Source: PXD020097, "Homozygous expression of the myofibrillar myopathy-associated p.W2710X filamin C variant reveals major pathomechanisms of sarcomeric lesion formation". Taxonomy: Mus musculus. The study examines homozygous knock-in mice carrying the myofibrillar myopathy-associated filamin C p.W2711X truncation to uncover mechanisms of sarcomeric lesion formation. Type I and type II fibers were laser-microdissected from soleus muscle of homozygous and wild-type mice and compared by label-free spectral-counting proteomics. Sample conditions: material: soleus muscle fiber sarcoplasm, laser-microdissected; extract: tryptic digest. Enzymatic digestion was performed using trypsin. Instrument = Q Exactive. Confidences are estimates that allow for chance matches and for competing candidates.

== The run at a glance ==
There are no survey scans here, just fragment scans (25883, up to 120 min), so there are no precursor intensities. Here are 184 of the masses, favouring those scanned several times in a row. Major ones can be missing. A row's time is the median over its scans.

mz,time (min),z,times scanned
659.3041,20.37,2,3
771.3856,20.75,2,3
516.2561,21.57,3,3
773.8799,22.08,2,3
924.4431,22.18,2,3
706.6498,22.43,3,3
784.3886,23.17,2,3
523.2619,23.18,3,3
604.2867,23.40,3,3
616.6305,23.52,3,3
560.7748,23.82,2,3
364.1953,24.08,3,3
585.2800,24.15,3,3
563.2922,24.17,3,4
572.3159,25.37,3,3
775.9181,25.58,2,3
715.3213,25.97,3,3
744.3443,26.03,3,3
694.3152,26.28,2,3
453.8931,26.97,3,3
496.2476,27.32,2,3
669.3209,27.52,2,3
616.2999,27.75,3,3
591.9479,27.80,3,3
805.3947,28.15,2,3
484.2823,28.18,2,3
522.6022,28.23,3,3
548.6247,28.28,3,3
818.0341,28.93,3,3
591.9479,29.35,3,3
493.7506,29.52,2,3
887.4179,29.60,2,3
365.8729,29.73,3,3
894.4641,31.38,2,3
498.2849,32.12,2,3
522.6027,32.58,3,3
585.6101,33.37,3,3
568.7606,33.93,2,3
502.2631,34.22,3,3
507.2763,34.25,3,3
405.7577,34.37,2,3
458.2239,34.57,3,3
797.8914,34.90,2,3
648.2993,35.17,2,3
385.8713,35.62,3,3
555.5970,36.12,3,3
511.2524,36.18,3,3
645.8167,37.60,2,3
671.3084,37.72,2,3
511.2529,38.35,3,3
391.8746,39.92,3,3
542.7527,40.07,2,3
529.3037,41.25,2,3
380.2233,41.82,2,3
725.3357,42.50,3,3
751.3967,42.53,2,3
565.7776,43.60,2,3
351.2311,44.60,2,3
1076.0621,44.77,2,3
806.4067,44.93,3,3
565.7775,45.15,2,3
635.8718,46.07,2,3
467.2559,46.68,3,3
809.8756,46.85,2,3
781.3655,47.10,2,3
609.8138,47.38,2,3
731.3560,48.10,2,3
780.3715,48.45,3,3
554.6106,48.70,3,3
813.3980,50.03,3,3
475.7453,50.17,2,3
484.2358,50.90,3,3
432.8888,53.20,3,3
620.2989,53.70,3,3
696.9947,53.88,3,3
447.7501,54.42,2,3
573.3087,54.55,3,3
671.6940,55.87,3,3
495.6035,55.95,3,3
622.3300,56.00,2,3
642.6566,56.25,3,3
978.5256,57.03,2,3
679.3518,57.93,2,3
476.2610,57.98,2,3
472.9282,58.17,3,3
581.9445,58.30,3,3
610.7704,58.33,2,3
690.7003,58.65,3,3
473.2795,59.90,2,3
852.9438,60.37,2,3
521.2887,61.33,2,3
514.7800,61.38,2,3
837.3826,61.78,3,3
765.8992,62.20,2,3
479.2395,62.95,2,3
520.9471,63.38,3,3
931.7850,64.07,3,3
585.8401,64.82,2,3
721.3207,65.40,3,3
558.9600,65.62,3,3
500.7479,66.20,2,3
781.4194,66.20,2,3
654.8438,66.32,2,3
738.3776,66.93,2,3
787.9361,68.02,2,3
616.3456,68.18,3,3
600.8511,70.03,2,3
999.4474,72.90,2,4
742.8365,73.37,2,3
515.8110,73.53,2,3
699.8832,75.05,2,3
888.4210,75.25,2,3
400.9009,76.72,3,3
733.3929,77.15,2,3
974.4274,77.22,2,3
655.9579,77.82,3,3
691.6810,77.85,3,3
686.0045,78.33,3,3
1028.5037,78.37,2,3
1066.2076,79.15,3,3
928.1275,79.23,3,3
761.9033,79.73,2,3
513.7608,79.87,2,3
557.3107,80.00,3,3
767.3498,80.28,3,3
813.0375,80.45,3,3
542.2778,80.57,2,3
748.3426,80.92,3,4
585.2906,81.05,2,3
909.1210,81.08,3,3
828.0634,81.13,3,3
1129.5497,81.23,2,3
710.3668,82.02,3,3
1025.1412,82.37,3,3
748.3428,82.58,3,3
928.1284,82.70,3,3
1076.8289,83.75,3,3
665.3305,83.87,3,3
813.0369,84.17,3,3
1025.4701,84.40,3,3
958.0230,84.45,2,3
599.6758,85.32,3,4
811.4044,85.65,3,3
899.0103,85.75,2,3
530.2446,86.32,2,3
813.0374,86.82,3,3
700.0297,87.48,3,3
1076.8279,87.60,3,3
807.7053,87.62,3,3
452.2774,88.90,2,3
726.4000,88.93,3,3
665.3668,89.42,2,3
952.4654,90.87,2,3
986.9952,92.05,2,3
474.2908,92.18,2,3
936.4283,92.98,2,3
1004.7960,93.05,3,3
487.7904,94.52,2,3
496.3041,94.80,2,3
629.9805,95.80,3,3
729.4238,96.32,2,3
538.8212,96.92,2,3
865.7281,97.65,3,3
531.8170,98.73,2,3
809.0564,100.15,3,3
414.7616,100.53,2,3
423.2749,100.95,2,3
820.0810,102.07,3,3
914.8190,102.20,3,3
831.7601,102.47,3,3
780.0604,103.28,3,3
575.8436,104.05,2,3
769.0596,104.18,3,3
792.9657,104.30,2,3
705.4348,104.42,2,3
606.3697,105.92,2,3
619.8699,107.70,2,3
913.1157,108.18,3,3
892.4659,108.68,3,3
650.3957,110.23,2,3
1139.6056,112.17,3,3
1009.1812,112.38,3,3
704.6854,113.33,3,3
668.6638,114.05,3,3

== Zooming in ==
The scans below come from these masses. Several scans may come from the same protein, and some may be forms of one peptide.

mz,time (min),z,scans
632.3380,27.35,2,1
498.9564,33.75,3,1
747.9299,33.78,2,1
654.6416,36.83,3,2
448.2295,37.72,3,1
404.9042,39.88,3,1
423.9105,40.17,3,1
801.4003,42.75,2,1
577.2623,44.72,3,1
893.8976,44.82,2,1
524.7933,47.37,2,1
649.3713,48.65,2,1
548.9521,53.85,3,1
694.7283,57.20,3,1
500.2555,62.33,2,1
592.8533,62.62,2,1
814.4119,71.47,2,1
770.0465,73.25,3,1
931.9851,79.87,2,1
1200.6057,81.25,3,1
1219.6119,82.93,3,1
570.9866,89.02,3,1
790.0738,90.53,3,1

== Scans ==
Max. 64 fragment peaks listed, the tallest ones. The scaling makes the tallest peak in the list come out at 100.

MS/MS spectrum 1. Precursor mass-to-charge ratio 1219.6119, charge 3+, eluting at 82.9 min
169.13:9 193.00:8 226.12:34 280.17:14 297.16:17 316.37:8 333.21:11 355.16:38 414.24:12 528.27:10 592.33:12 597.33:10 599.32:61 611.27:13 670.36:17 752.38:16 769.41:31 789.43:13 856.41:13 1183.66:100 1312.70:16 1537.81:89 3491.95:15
Peak labels: 226.12: b2-H2O; 297.16: b3-H2O; 333.21: y3; 355.16: internal EPQ; 414.24: b4; 528.27: b5; 592.33: y11^2+; 597.33: internal PVTVAE; 599.32: b6; 611.27: internal PPGETE; 670.36: b7; 769.41: y14^2+; 789.43: y7; 856.41: b9; 1183.66: y11; 1312.70: y12; 1537.81: y14
Candidate peptides:
  [Carbamidomethyl]-VSAVNAAGEGPPGETEPVTVAEPQEPPTVELDVSVK (0.40)
  none of these (0.60)
Protein: Titin (Ttn, A2ASS6), if the peptide is right

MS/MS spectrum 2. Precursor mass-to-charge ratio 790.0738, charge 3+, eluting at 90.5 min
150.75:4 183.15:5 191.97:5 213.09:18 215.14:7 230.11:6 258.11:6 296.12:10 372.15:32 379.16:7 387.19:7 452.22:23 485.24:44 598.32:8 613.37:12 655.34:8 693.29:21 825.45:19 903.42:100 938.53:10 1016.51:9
Peak labels: 213.09: internal PD; 215.14: internal TI; 230.11: a2; 258.11: b2; 372.15: b3; 387.19: y3-NH3; 452.22: y7^2+; 485.24: b4; 598.32: b5; 655.34: b6; 693.29: y5; 825.45: b8; 903.42: y7; 938.53: b9; 1016.51: y8
Candidate peptides:
  [Carbamidomethyl]-AENIIGLGLPDTTIPIEC[Carbamidomethyl]QEK (0.70)
  none of these (0.30)
Protein: Titin (Ttn, A2ASS6), if the peptide is right

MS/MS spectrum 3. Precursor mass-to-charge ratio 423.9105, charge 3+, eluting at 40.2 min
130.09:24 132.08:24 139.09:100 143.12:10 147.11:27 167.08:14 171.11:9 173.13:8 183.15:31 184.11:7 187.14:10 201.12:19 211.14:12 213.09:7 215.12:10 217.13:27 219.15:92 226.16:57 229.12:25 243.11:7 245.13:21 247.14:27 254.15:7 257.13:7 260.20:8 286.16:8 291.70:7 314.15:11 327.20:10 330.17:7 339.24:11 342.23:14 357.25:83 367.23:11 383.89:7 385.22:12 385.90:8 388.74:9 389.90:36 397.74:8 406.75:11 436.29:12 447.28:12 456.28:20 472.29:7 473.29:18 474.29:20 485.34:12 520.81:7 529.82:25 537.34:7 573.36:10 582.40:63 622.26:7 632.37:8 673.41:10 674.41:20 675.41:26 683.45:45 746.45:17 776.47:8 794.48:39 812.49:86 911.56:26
Peak labels: 130.09: y1-NH3; 147.11: y1; 184.11: a2; 260.20: y2; 291.70: y5^2+; 327.20: internal TPK; 330.17: internal VET; 339.24: y3-H2O; 342.23: y6^2+; 357.25: y3; 385.90: y10^3+; 397.74: y7-H2O^2+; 406.75: y7^2+; 436.29: internal PKPI; 447.28: y8-H2O^2+; 456.28: y8^2+; 485.34: y4; 520.81: y9-H2O^2+; 529.82: y9^2+; 582.40: y5; 683.45: y6; 794.48: y7-H2O; 812.49: y7; 911.56: y8
Candidate peptides:
  [Carbamidomethyl]-GPFVETPKPIK (0.75)
  none of these (0.25)
Protein: Titin (Ttn, A2ASS6), if the peptide is right

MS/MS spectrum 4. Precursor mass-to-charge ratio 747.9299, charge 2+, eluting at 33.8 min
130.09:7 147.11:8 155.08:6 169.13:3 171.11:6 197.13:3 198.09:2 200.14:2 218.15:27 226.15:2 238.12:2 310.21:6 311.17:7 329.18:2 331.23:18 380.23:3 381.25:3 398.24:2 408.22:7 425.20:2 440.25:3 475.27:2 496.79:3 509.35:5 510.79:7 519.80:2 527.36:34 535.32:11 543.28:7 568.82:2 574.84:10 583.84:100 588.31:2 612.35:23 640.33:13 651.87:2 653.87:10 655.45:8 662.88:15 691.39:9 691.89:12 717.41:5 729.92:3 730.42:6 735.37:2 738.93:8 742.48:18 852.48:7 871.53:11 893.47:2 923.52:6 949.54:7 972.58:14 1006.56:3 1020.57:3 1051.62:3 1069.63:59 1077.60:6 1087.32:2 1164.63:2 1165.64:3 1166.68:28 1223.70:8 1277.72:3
Peak labels: 130.09: y1-NH3; 147.11: y1; 155.08: internal GP; 169.13: internal PV-CO; 171.11: b2; 197.13: internal PV; 200.14: y2-H2O; 218.15: y2; 226.15: internal KP; 310.21: internal PVI; 311.17: b4-H2O; 329.18: b4; 331.23: y3; 381.25: internal PVIA; 408.22: b5-H2O; 425.20: internal PPTE; 527.36: y5; 535.32: y10^2+; 543.28: internal PTESK; 574.84: y11-H2O^2+; 583.84: y11^2+; 612.35: y12^2+; 640.33: internal PPTESK; 653.87: y13-H2O^2+; 655.45: y6; 662.88: y13^2+; 691.39: y14^2+; 691.89: y14^2+ iso1; 735.37: b8-H2O; 738.93: prec-H2O^2+; 742.48: y7; 871.53: y8; 972.58: y9; 1051.62: y10-H2O; 1069.63: y10; 1164.63: b12; 1165.64: b12 iso1; 1166.68: y11; 1223.70: y12; 1277.72: b13
Candidate peptides:
  IGTGPPTESKPVIAK (0.99)
Protein: Titin (Ttn, A2ASS6)

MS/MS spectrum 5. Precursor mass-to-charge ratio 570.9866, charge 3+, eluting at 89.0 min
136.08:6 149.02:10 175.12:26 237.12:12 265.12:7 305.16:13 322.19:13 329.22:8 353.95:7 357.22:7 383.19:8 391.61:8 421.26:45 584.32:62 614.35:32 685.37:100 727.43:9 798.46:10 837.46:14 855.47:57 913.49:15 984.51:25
Peak labels: 136.08: imm. Y; 175.12: y1; 237.12: internal TY-CO; 265.12: internal TY; 305.16: y2-NH3; 322.19: y2; 329.22: b3; 421.26: y3; 584.32: y4; 614.35: b6; 685.37: y5; 727.43: b7; 798.46: y6; 837.46: y7-H2O; 855.47: y7; 913.49: b9; 984.51: y8
Candidate peptides:
  TKVDGLLEGLTYVFR (0.99)
Protein: Titin (Ttn, A2ASS6)

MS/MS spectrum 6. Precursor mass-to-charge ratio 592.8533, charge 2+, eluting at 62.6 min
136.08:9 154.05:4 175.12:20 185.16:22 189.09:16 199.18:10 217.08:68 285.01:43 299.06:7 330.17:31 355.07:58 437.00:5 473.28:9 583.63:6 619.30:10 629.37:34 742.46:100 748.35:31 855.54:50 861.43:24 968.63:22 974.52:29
Peak labels: 175.12: y1; 189.09: a2; 217.08: b2; 330.17: b3; 473.28: y4; 629.37: y5; 742.46: y6; 855.54: y7; 968.63: y8
Candidate peptides:
  SELIIK[Formyl]NALR (0.90)
Protein: Titin (Ttn, A2ASS6)

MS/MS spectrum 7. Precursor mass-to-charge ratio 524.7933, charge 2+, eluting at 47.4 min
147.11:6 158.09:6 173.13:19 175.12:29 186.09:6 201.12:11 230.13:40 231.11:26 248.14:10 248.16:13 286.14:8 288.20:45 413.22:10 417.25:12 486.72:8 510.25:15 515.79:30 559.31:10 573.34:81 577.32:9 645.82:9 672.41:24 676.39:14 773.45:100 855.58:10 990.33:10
Peak labels: 158.09: y1-NH3; 173.13: internal TV-CO; 175.12: y1; 201.12: internal TV; 248.14: a2; 286.14: internal K[Formyl]E; 288.20: y2; 417.25: y3; 515.79: prec-H2O^2+; 573.34: y4; 672.41: y5; 773.45: y6
Candidate peptides:
  QFTVK[Formyl]EIR (0.90)
Protein: Titin (Ttn, A2ASS6)

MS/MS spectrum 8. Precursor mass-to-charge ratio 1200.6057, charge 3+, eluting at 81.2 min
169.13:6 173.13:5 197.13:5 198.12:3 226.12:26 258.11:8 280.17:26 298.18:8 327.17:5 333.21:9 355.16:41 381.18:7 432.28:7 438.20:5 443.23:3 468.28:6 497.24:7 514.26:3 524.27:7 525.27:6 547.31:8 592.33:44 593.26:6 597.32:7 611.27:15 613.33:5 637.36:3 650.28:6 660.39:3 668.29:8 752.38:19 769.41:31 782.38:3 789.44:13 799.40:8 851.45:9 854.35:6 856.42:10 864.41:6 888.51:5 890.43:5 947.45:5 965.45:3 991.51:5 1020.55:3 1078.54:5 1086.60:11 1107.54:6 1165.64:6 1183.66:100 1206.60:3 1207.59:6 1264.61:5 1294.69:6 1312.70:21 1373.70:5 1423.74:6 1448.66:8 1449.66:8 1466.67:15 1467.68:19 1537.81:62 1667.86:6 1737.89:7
Peak labels: 169.13: internal PV-CO; 197.13: internal PV; 198.12: internal PQ-CO; 226.12: internal PQ; 258.11: internal QE; 280.17: internal PVT-H2O; 298.18: internal PVT; 333.21: y3; 355.16: internal EPQ; 381.18: internal EGPP; 432.28: y4; 468.28: internal PVTVA; 524.27: internal PPTVE; 525.27: b6-NH3; 547.31: y5; 592.33: y11^2+; 597.32: internal PVTVAE; 611.27: internal PPGETE; 613.33: b7; 637.36: internal PPTVEL; 660.39: y6; 769.41: y14^2+; 782.38: b9-NH3; 789.44: y7; 799.40: b9; 856.42: b10; 888.51: y8; 1086.60: y10; 1107.54: b13; 1165.64: y11-H2O; 1183.66: y11; 1294.69: y12-H2O; 1312.70: y12; 1423.74: y13-NH3; 1448.66: b16-H2O; 1449.66: b16-H2O iso1; 1466.67: b16; 1467.68: b16 iso1; 1537.81: y14; 1737.89: y16
Candidate peptides:
  VSAVNAAGEGPPGETEPVTVAEPQEPPTVELDVSVK (0.90)
Protein: Titin (Ttn, A2ASS6)

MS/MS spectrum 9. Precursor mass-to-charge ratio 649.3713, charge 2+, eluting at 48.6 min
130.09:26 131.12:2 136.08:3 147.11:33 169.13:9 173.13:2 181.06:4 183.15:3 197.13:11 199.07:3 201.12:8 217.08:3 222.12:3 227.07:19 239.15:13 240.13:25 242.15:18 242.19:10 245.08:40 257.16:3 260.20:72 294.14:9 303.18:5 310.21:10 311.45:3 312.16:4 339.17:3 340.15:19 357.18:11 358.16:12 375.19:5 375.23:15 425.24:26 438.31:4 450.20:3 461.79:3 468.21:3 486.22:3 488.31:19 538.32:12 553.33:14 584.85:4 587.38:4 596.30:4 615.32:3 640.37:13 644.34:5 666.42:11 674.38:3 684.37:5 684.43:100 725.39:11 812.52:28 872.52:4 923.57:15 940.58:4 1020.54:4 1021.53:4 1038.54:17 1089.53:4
Peak labels: 130.09: y1-NH3; 147.11: y1; 169.13: internal PV-CO; 197.13: internal PV; 217.08: a2; 227.07: b2-H2O; 242.15: internal LQ; 242.19: y2-H2O; 245.08: b2; 257.16: internal QK; 260.20: y2; 310.21: internal PVL; 340.15: b3-H2O; 357.18: internal DLQ; 358.16: b3; 375.23: y3; 425.24: internal PVLD; 438.31: internal KPVL; 461.79: y8-H2O^2+; 468.21: b4-H2O; 486.22: b4; 488.31: y4; 538.32: internal PVLDL; 584.85: y10^2+; 587.38: y5; 596.30: b5-H2O; 640.37: prec-H2O^2+; 666.42: y6-H2O; 684.43: y6; 812.52: y7; 940.58: y8; 1020.54: b9-H2O; 1021.53: b9-H2O iso1; 1038.54: b9
Candidate peptides:
  EDLQKPVLDLK (0.99)
Protein: Titin (Ttn, A2ASS6)

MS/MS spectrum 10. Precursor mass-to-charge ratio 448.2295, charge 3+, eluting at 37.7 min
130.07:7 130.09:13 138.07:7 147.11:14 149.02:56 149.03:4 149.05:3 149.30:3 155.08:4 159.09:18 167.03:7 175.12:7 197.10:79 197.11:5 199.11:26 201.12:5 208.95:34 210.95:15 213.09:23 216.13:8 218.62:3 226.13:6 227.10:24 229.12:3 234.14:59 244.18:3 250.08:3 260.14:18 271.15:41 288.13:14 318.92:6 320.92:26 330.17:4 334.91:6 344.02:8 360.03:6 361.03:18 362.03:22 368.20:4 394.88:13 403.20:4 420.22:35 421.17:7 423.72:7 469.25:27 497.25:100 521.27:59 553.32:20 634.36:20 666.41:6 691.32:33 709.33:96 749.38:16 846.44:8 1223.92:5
Peak labels: 130.09: y1-NH3; 147.11: y1; 159.09: imm. W; 199.11: internal PE-CO; 201.12: internal DI-CO; 213.09: internal PD; 216.13: y2-H2O; 227.10: internal PE; 229.12: internal DI; 234.14: y2; 260.14: internal TW-CO; 271.15: b2; 288.13: internal TW; 330.17: internal DIT; 368.20: b3; 403.20: y3-NH3; 420.22: y3; 423.72: y7^2+; 469.25: a4; 497.25: b4; 521.27: y4; 634.36: y5; 691.32: b6-H2O; 709.33: b6; 749.38: y6; 846.44: y7
Candidate peptides:
  [Carbamidomethyl]-GRPEPDITWSK (0.75)
  none of these (0.25)
Protein: Titin (Ttn, A2ASS6), if the peptide is right

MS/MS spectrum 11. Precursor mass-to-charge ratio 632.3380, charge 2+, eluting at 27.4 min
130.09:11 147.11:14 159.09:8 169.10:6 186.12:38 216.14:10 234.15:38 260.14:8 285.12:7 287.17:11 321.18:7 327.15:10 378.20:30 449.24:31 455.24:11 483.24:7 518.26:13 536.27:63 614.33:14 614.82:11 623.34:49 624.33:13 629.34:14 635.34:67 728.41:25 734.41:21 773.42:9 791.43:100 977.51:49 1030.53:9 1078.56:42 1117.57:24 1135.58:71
Peak labels: 130.09: y1-NH3; 147.11: y1; 159.09: imm. W; 169.10: b2-NH3; 186.12: b2; 216.14: y2-H2O; 234.15: y2; 287.17: b3; 321.18: y3; 378.20: y4; 449.24: y5; 455.24: b4-H2O; 518.26: y6-H2O; 536.27: y6; 623.34: prec-H2O^2+; 629.34: b6; 635.34: y7; 728.41: b7; 734.41: y8; 773.42: y9-H2O; 791.43: y9; 977.51: y10; 1030.53: b11; 1078.56: y11; 1117.57: b12; 1135.58: y12
Candidate peptides:
  KGTWGVVSAGSSK (0.99)
Protein: Titin (Ttn, A2ASS6)

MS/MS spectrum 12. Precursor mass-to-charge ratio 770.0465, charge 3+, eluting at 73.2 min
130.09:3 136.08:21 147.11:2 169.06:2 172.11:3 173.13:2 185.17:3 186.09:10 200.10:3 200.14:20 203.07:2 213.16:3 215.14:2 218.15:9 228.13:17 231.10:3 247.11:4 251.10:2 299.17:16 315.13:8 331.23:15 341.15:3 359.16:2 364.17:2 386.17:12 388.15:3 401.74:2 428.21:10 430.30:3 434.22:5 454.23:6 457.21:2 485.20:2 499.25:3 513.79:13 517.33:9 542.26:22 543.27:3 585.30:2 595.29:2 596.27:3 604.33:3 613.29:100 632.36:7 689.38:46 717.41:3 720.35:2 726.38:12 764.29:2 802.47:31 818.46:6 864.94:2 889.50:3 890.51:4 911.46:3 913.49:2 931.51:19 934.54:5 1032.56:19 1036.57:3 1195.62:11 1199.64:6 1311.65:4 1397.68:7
Peak labels: 130.09: y1-NH3; 136.08: imm. Y; 147.11: y1; 185.17: internal VL-CO; 186.09: internal NA; 200.14: a2; 203.07: internal SD; 213.16: internal VL; 218.15: y2; 228.13: b2; 231.10: internal TE; 299.17: b3; 315.13: internal AEN; 331.23: y3; 359.16: internal GDSV; 386.17: internal AAEN; 388.15: internal GQSD; 401.74: y8^2+; 428.21: b4; 430.30: y4; 517.33: y5; 542.26: b5; 585.30: a6; 595.29: b6-H2O; 596.27: b6-NH3; 613.29: b6; 632.36: y6; 689.38: y7; 726.38: b7; 802.47: y8; 911.46: b9; 913.49: y9-H2O; 931.51: y9; 1032.56: y10; 1195.62: y11; 1397.68: y13
Candidate peptides:
  [Carbamidomethyl]-VAAENAIGQSDYTEIGDSVLAK (0.75)
  none of these (0.25)
Protein: Titin (Ttn, A2ASS6), if the peptide is right

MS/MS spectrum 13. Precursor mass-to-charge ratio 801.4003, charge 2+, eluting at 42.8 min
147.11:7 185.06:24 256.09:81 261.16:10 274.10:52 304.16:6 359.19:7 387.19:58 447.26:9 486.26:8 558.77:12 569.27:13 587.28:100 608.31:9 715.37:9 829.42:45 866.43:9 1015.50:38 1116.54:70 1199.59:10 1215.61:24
Peak labels: 147.11: y1; 185.06: b2-H2O; 256.09: b3-H2O; 261.16: y3; 274.10: b3; 359.19: a4; 387.19: b4; 486.26: b5; 558.77: y10^2+; 569.27: y6-H2O; 587.28: y6; 608.31: y11^2+; 715.37: y7; 829.42: y8; 1015.50: y9; 1116.54: y10; 1215.61: y11
Candidate peptides:
  DSALVTWNKPNDGGK (0.99)
Protein: Titin (Ttn, A2ASS6)

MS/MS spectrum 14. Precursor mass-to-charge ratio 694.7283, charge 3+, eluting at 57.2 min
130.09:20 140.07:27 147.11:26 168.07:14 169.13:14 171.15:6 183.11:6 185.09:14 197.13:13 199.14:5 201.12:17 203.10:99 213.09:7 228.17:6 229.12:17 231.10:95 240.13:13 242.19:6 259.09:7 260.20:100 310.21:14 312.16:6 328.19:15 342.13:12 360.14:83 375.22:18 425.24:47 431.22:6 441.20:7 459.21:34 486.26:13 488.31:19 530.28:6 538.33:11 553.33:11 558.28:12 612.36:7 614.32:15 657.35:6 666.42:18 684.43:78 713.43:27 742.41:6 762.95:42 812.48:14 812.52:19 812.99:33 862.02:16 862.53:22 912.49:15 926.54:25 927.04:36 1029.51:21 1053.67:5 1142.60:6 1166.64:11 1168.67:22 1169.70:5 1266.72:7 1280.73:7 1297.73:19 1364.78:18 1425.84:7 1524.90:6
Compared with scan 9, this peptide measures about 784.44 Da heavier. Shared peaks include scan 9's y1, y2, y3, y4, y6 and y7. Moved by the same mass: scan 9's b2 to 1029.51 (b9 here), b3 to 1142.60 (b10 here).
Peak labels: 130.09: y1-NH3; 147.11: y1; 169.13: internal PV-CO; 171.15: internal VV-CO; 197.13: internal PV; 199.14: internal VV; 201.12: internal EV-CO; 203.10: a2; 213.09: b2-H2O; 228.17: internal VK; 229.12: internal EV; 231.10: b2; 242.19: y2-H2O; 259.09: internal EE; 260.20: y2; 310.21: internal PVL; 328.19: internal EVV; 342.13: b3-H2O; 360.14: b3; 375.22: y3; 425.24: internal PVLD; 431.22: a4; 441.20: b4-H2O; 459.21: b4; 486.26: internal KEDL; 488.31: y4; 530.28: a5; 538.33: internal PVLDL; 558.28: b5; 657.35: b6; 666.42: y6-H2O; 684.43: y6; 713.43: y12^2+; 762.95: y13^2+; 812.48: y14^2+; 812.52: y7; 862.02: y15^2+; 862.53: y15^2+ iso1; 926.54: y16^2+; 927.04: y16^2+ iso1; 1029.51: b9; 1053.67: y9; 1142.60: b10; 1297.73: y11; 1425.84: y12; 1524.90: y13
Candidate peptides:
  TEEVVVKEDLQKPVLDLK (0.99)
Protein: Titin (Ttn, A2ASS6)

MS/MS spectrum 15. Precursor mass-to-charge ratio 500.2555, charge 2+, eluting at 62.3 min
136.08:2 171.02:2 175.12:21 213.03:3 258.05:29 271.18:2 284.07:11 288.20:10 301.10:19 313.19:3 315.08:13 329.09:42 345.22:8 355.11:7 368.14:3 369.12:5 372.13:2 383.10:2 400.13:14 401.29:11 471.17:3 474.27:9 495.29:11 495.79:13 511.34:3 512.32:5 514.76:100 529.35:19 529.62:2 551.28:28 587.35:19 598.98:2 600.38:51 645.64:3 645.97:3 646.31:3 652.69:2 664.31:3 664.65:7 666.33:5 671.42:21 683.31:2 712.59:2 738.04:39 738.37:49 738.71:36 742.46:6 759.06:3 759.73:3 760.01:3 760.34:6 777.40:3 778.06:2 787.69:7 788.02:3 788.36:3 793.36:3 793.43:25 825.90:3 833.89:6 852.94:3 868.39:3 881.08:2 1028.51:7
Peak labels: 175.12: y1; 258.05: b2; 271.18: y2-NH3; 288.20: y2; 301.10: a3; 313.19: internal AQL; 329.09: b3; 372.13: a4; 383.10: b4-NH3; 400.13: b4; 401.29: y3; 471.17: b5; 511.34: y4-H2O; 512.32: y4-NH3; 529.35: y4; 600.38: y5; 671.42: y6; 742.46: y7
Candidate peptides:
  C[Carbamidomethyl]N[Ammonia-loss]AAAQLIR (0.90)
Protein: Titin (Ttn, A2ASS6)

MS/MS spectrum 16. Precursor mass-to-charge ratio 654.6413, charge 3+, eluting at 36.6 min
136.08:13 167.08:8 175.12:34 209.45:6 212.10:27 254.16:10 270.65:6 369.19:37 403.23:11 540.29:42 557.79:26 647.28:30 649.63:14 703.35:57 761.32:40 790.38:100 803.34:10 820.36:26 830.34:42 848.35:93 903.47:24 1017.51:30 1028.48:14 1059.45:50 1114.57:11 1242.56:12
Peak labels: 136.08: imm. Y; 175.12: y1; 212.10: internal PN; 254.16: b2; 270.65: y4^2+; 369.19: b3; 403.23: y3; 540.29: y4; 557.79: y9^2+; 647.28: b5; 703.35: y5; 761.32: b7; 790.38: y6; 820.36: a8; 830.34: b8-H2O; 848.35: b8; 903.47: y7; 1017.51: y8; 1059.45: b10; 1114.57: y9
Candidate peptides:
  RPDYDGGSPNLSYHVER (0.99)
Protein: Titin (Ttn, A2ASS6)

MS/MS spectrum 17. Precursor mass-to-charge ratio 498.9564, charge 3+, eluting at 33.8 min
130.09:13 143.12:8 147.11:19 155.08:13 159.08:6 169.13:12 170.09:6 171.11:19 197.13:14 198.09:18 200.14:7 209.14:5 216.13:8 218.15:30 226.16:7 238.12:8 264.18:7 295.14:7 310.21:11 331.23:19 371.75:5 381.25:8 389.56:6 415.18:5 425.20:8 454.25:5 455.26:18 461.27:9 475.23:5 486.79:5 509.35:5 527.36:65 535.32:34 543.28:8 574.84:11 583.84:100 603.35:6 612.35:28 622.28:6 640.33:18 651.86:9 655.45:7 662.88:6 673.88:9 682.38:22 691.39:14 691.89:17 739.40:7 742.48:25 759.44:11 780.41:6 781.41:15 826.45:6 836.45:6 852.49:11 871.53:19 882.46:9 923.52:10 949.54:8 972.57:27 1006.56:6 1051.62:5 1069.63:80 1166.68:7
The same neutral mass as scan 4, in a different charge state and at about the same time. Shared peaks include that scan's y9, y10, y10^2+, y11, y11^2+, y12^2+, y13^2+ and y14^2+.
Peak labels: 130.09: y1-NH3; 143.12: a2; 147.11: y1; 155.08: internal GP; 159.08: internal GT; 169.13: internal PV-CO; 171.11: b2; 197.13: internal PV; 200.14: y2-H2O; 216.13: internal SK; 218.15: y2; 226.16: internal KP; 264.18: y5^2+; 310.21: internal PVI; 331.23: y3; 371.75: y7^2+; 381.25: internal PVIA; 415.18: internal PTES; 425.20: internal PPTE; 486.79: y9^2+; 527.36: y5; 535.32: y10^2+; 543.28: internal PTESK; 574.84: y11-H2O^2+; 583.84: y11^2+; 603.35: y12-H2O^2+; 612.35: y12^2+; 640.33: internal PPTESK; 655.45: y6; 662.88: y13^2+; 682.38: y14-H2O^2+; 691.39: y14^2+; 691.89: y14^2+ iso1; 742.48: y7; 871.53: y8; 972.57: y9; 1051.62: y10-H2O; 1069.63: y10; 1166.68: y11
Candidate peptides:
  IGTGPPTESKPVIAK (0.99)
Protein: Titin (Ttn, A2ASS6)

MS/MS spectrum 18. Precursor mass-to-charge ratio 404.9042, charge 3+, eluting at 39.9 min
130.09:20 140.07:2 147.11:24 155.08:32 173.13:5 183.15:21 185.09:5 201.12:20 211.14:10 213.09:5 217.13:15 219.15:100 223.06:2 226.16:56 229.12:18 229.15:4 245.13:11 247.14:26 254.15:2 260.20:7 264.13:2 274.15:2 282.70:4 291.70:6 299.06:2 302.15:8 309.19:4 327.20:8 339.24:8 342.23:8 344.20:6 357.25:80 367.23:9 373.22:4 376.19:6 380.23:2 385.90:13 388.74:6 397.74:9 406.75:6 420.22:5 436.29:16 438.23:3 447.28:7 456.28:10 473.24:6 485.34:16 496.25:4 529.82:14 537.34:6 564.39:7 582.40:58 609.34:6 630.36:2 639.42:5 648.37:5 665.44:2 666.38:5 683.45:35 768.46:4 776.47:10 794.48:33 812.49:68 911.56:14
Peak labels: 130.09: y1-NH3; 147.11: y1; 155.08: b2; 183.15: internal PI-CO; 201.12: internal VE-CO; 211.14: internal PI; 217.13: internal PF-CO; 219.15: internal FV-CO; 226.16: internal PK; 229.12: internal VE; 245.13: internal PF; 247.14: internal FV; 260.20: y2; 274.15: a3; 291.70: y5^2+; 302.15: b3; 309.19: internal TPK-H2O; 327.20: internal TPK; 339.24: y3-H2O; 342.23: y6^2+; 344.20: internal PFV; 357.25: y3; 376.19: internal FVE; 385.90: y10^3+; 397.74: y7-H2O^2+; 406.75: y7^2+; 436.29: internal PKPI; 447.28: y8-H2O^2+; 456.28: y8^2+; 473.24: internal PFVE; 485.34: y4; 529.82: y9^2+; 582.40: y5; 665.44: y6-H2O; 683.45: y6; 794.48: y7-H2O; 812.49: y7; 911.56: y8
Candidate peptides:
  GPFVETPKPIK (0.99)
Protein: Titin (Ttn, A2ASS6)

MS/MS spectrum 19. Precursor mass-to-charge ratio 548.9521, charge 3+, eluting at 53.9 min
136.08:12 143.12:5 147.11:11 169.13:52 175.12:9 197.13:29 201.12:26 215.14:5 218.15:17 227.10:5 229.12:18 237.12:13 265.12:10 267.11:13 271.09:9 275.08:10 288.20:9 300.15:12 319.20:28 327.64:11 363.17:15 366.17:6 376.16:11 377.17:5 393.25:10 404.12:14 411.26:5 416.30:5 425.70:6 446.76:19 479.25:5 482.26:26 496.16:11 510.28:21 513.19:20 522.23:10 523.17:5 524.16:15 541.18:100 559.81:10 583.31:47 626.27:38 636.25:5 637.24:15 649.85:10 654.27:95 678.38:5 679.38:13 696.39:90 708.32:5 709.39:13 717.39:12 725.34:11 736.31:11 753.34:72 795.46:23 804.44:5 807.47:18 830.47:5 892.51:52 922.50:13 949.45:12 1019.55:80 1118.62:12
Peak labels: 136.08: imm. Y; 147.11: y1; 169.13: internal VP-CO; 197.13: internal VP; 201.12: y2-NH3; 215.14: internal LT; 218.15: y2; 237.12: internal TY-CO; 265.12: internal TY; 267.11: internal EH; 271.09: b4^2+; 275.08: b2; 319.20: y3; 327.64: b5^2+; 366.17: internal TYT; 377.17: b6^2+; 404.12: b3; 411.26: internal PVLT; 425.70: b7^2+; 446.76: y8^2+; 479.25: internal LTYT; 482.26: y4; 513.19: a4; 523.17: b4-H2O; 524.16: b4-NH3; 541.18: b4; 583.31: y5; 626.27: a5; 636.25: b5-H2O; 637.24: b5-NH3; 654.27: b5; 678.38: y6-H2O; 696.39: y6; 725.34: a6; 736.31: b6-NH3; 753.34: b6; 795.46: y7; 892.51: y8; 949.45: b8
Candidate peptides:
  C[Carbamidomethyl]NEHLVPVLTYTAK (0.99)
Protein: Titin (Ttn, A2ASS6)
Probably co-isolated: VEEGIVPDKEYVLR, 3+, precursor 549.30. Ions: 175.12: y1; 229.12: b2; 288.20: y2; 679.38: y5; 807.47: y6; 922.50: y7; 1019.55: y8; 1118.62: y9

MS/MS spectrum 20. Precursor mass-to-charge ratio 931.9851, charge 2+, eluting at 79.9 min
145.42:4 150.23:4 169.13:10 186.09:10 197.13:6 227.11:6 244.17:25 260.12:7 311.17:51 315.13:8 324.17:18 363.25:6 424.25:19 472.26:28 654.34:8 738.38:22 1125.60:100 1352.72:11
Peak labels: 169.13: internal PV-CO; 186.09: b2; 197.13: internal PV; 244.17: y2; 311.17: internal PVN; 315.13: b3; 424.25: internal PVNI; 472.26: y4; 738.38: b7; 1125.60: y11; 1352.72: y13
Candidate peptides:
  [Carbamidomethyl]-AGEPVNIPADVTGLPMPK (0.35)
  none of these (0.65)
Protein: Titin (Ttn, A2ASS6), if the peptide is right

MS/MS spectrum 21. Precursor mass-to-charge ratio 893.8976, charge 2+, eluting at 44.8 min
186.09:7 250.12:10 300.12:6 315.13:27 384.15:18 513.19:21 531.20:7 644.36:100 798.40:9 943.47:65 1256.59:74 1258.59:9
Peak labels: 186.09: b2; 300.12: internal PSD; 315.13: b3; 384.15: b4-H2O; 513.19: b5-H2O; 531.20: b5; 644.36: y5; 943.47: y8; 1256.59: y11
Candidate peptides:
  [Carbamidomethyl]-AGESEPSEPSDPVLC[Carbamidomethyl]R (0.40)
  none of these (0.60)
Protein: Titin (Ttn, A2ASS6), if the peptide is right

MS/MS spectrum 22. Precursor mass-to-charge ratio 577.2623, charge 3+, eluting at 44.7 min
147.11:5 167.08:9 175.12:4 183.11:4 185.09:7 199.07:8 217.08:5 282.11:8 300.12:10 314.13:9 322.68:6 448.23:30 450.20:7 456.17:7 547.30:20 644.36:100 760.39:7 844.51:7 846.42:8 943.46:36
Peak labels: 167.08: internal PS-H2O; 175.12: y1; 185.09: internal PS; 199.07: internal ES-H2O; 217.08: internal ES; 282.11: internal PSD-H2O; 300.12: internal PSD; 314.13: internal SEP; 322.68: y5^2+; 448.23: y3; 456.17: b5-H2O; 547.30: y4; 644.36: y5; 846.42: y7; 943.46: y8
Candidate peptides:
  AGESEPSEPSDPVLC[Carbamidomethyl]R (0.90)
Protein: Titin (Ttn, A2ASS6)

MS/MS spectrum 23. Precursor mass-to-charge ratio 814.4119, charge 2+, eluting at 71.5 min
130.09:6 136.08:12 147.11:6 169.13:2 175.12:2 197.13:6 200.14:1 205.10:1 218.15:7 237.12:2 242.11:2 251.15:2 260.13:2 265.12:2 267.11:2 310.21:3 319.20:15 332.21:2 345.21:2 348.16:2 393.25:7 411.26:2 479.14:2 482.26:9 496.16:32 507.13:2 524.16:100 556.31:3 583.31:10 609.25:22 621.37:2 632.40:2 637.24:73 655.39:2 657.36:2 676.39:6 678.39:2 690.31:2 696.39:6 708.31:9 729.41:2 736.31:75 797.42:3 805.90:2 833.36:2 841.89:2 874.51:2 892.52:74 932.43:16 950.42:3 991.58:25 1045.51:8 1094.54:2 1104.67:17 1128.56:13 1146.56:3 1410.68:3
Relative to scan 19, this peptide measures about 17.03 Da lighter. Recurring here: that scan's y1, y2, y3, y4, y5, y6 and y8. Shifted by that mass: scan 19's b4 to 524.16, b5 to 637.24, b6 to 736.31, b8 to 932.43.
Peak labels: 130.09: y1-NH3; 136.08: imm. Y; 147.11: y1; 169.13: internal VP-CO; 197.13: internal VP; 200.14: y2-H2O; 218.15: y2; 237.12: internal TY-CO; 251.15: internal HL; 265.12: internal TY; 267.11: internal EH; 310.21: internal LVP; 319.20: y3; 411.26: internal PVLT; 482.26: y4; 496.16: a4; 507.13: b4-NH3; 524.16: b4; 583.31: y5; 609.25: a5; 621.37: y11^2+; 637.24: b5; 696.39: y6; 708.31: a6; 736.31: b6; 805.90: prec-NH3^2+; 833.36: b7; 874.51: y8-H2O; 892.52: y8; 932.43: b8; 991.58: y9; 1045.51: b9; 1104.67: y10; 1128.56: b10-H2O; 1146.56: b10; 1410.68: b12
Candidate peptides:
  C[Carbamidomethyl]N[Ammonia-loss]EHLVPVLTYTAK (0.75)
  none of these (0.25)
Protein: Titin (Ttn, A2ASS6), if the peptide is right

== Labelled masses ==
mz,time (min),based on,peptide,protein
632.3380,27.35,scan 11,KGTWGVVSAGSSK,Ttn
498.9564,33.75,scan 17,IGTGPPTESKPVIAK,Ttn
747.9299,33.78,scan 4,IGTGPPTESKPVIAK,Ttn
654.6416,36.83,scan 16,RPDYDGGSPNLSYHVER,Ttn
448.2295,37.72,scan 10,[Carbamidomethyl]-GRPEPDITWSK (uncertain),"Ttn, if the peptide is right"
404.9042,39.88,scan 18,GPFVETPKPIK,Ttn
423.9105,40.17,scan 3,[Carbamidomethyl]-GPFVETPKPIK (uncertain),"Ttn, if the peptide is right"
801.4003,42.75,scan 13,DSALVTWNKPNDGGK,Ttn
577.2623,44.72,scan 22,AGESEPSEPSDPVLC[Carbamidomethyl]R,Ttn
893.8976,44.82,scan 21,[Carbamidomethyl]-AGESEPSEPSDPVLC[Carbamidomethyl]R (only a guess),"Ttn, if the peptide is right"
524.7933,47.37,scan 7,QFTVK[Formyl]EIR,Ttn
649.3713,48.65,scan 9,EDLQKPVLDLK,Ttn
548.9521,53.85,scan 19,C[Carbamidomethyl]NEHLVPVLTYTAK,Ttn
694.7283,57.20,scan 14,TEEVVVKEDLQKPVLDLK,Ttn
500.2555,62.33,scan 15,C[Carbamidomethyl]N[Ammonia-loss]AAAQLIR,Ttn
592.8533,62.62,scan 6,SELIIK[Formyl]NALR,Ttn
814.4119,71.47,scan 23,C[Carbamidomethyl]N[Ammonia-loss]EHLVPVLTYTAK (uncertain),"Ttn, if the peptide is right"
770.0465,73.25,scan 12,[Carbamidomethyl]-VAAENAIGQSDYTEIGDSVLAK (uncertain),"Ttn, if the peptide is right"
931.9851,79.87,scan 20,[Carbamidomethyl]-AGEPVNIPADVTGLPMPK (only a guess),"Ttn, if the peptide is right"
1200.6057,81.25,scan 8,VSAVNAAGEGPPGETEPVTVAEPQEPPTVELDVSVK,Ttn
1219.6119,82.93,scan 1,[Carbamidomethyl]-VSAVNAAGEGPPGETEPVTVAEPQEPPTVELDVSVK (only a guess),"Ttn, if the peptide is right"
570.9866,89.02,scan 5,TKVDGLLEGLTYVFR,Ttn
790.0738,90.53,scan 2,[Carbamidomethyl]-AENIIGLGLPDTTIPIEC[Carbamidomethyl]QEK (uncertain),"Ttn, if the peptide is right"

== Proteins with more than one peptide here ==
- Scans 4, 5, 6, 7, 8, 9, 11, 13, 14, 15, 16, 17, 18, 19 and 22: 14 peptides of Titin (Ttn, A2ASS6). These scans cover residues 15852-15867, 16418-16431, 16750-16764, 16849-16856, 16865-16900, 16948-16957, 18815-18829, 19181-19191, 19437-19449, 19912-19928, 19978-19995, 20165-20179 and 20340-20348 of its 35213 residues. Scans 1, 2, 3, 10, 12, 20, 21 and 23 may belong here too.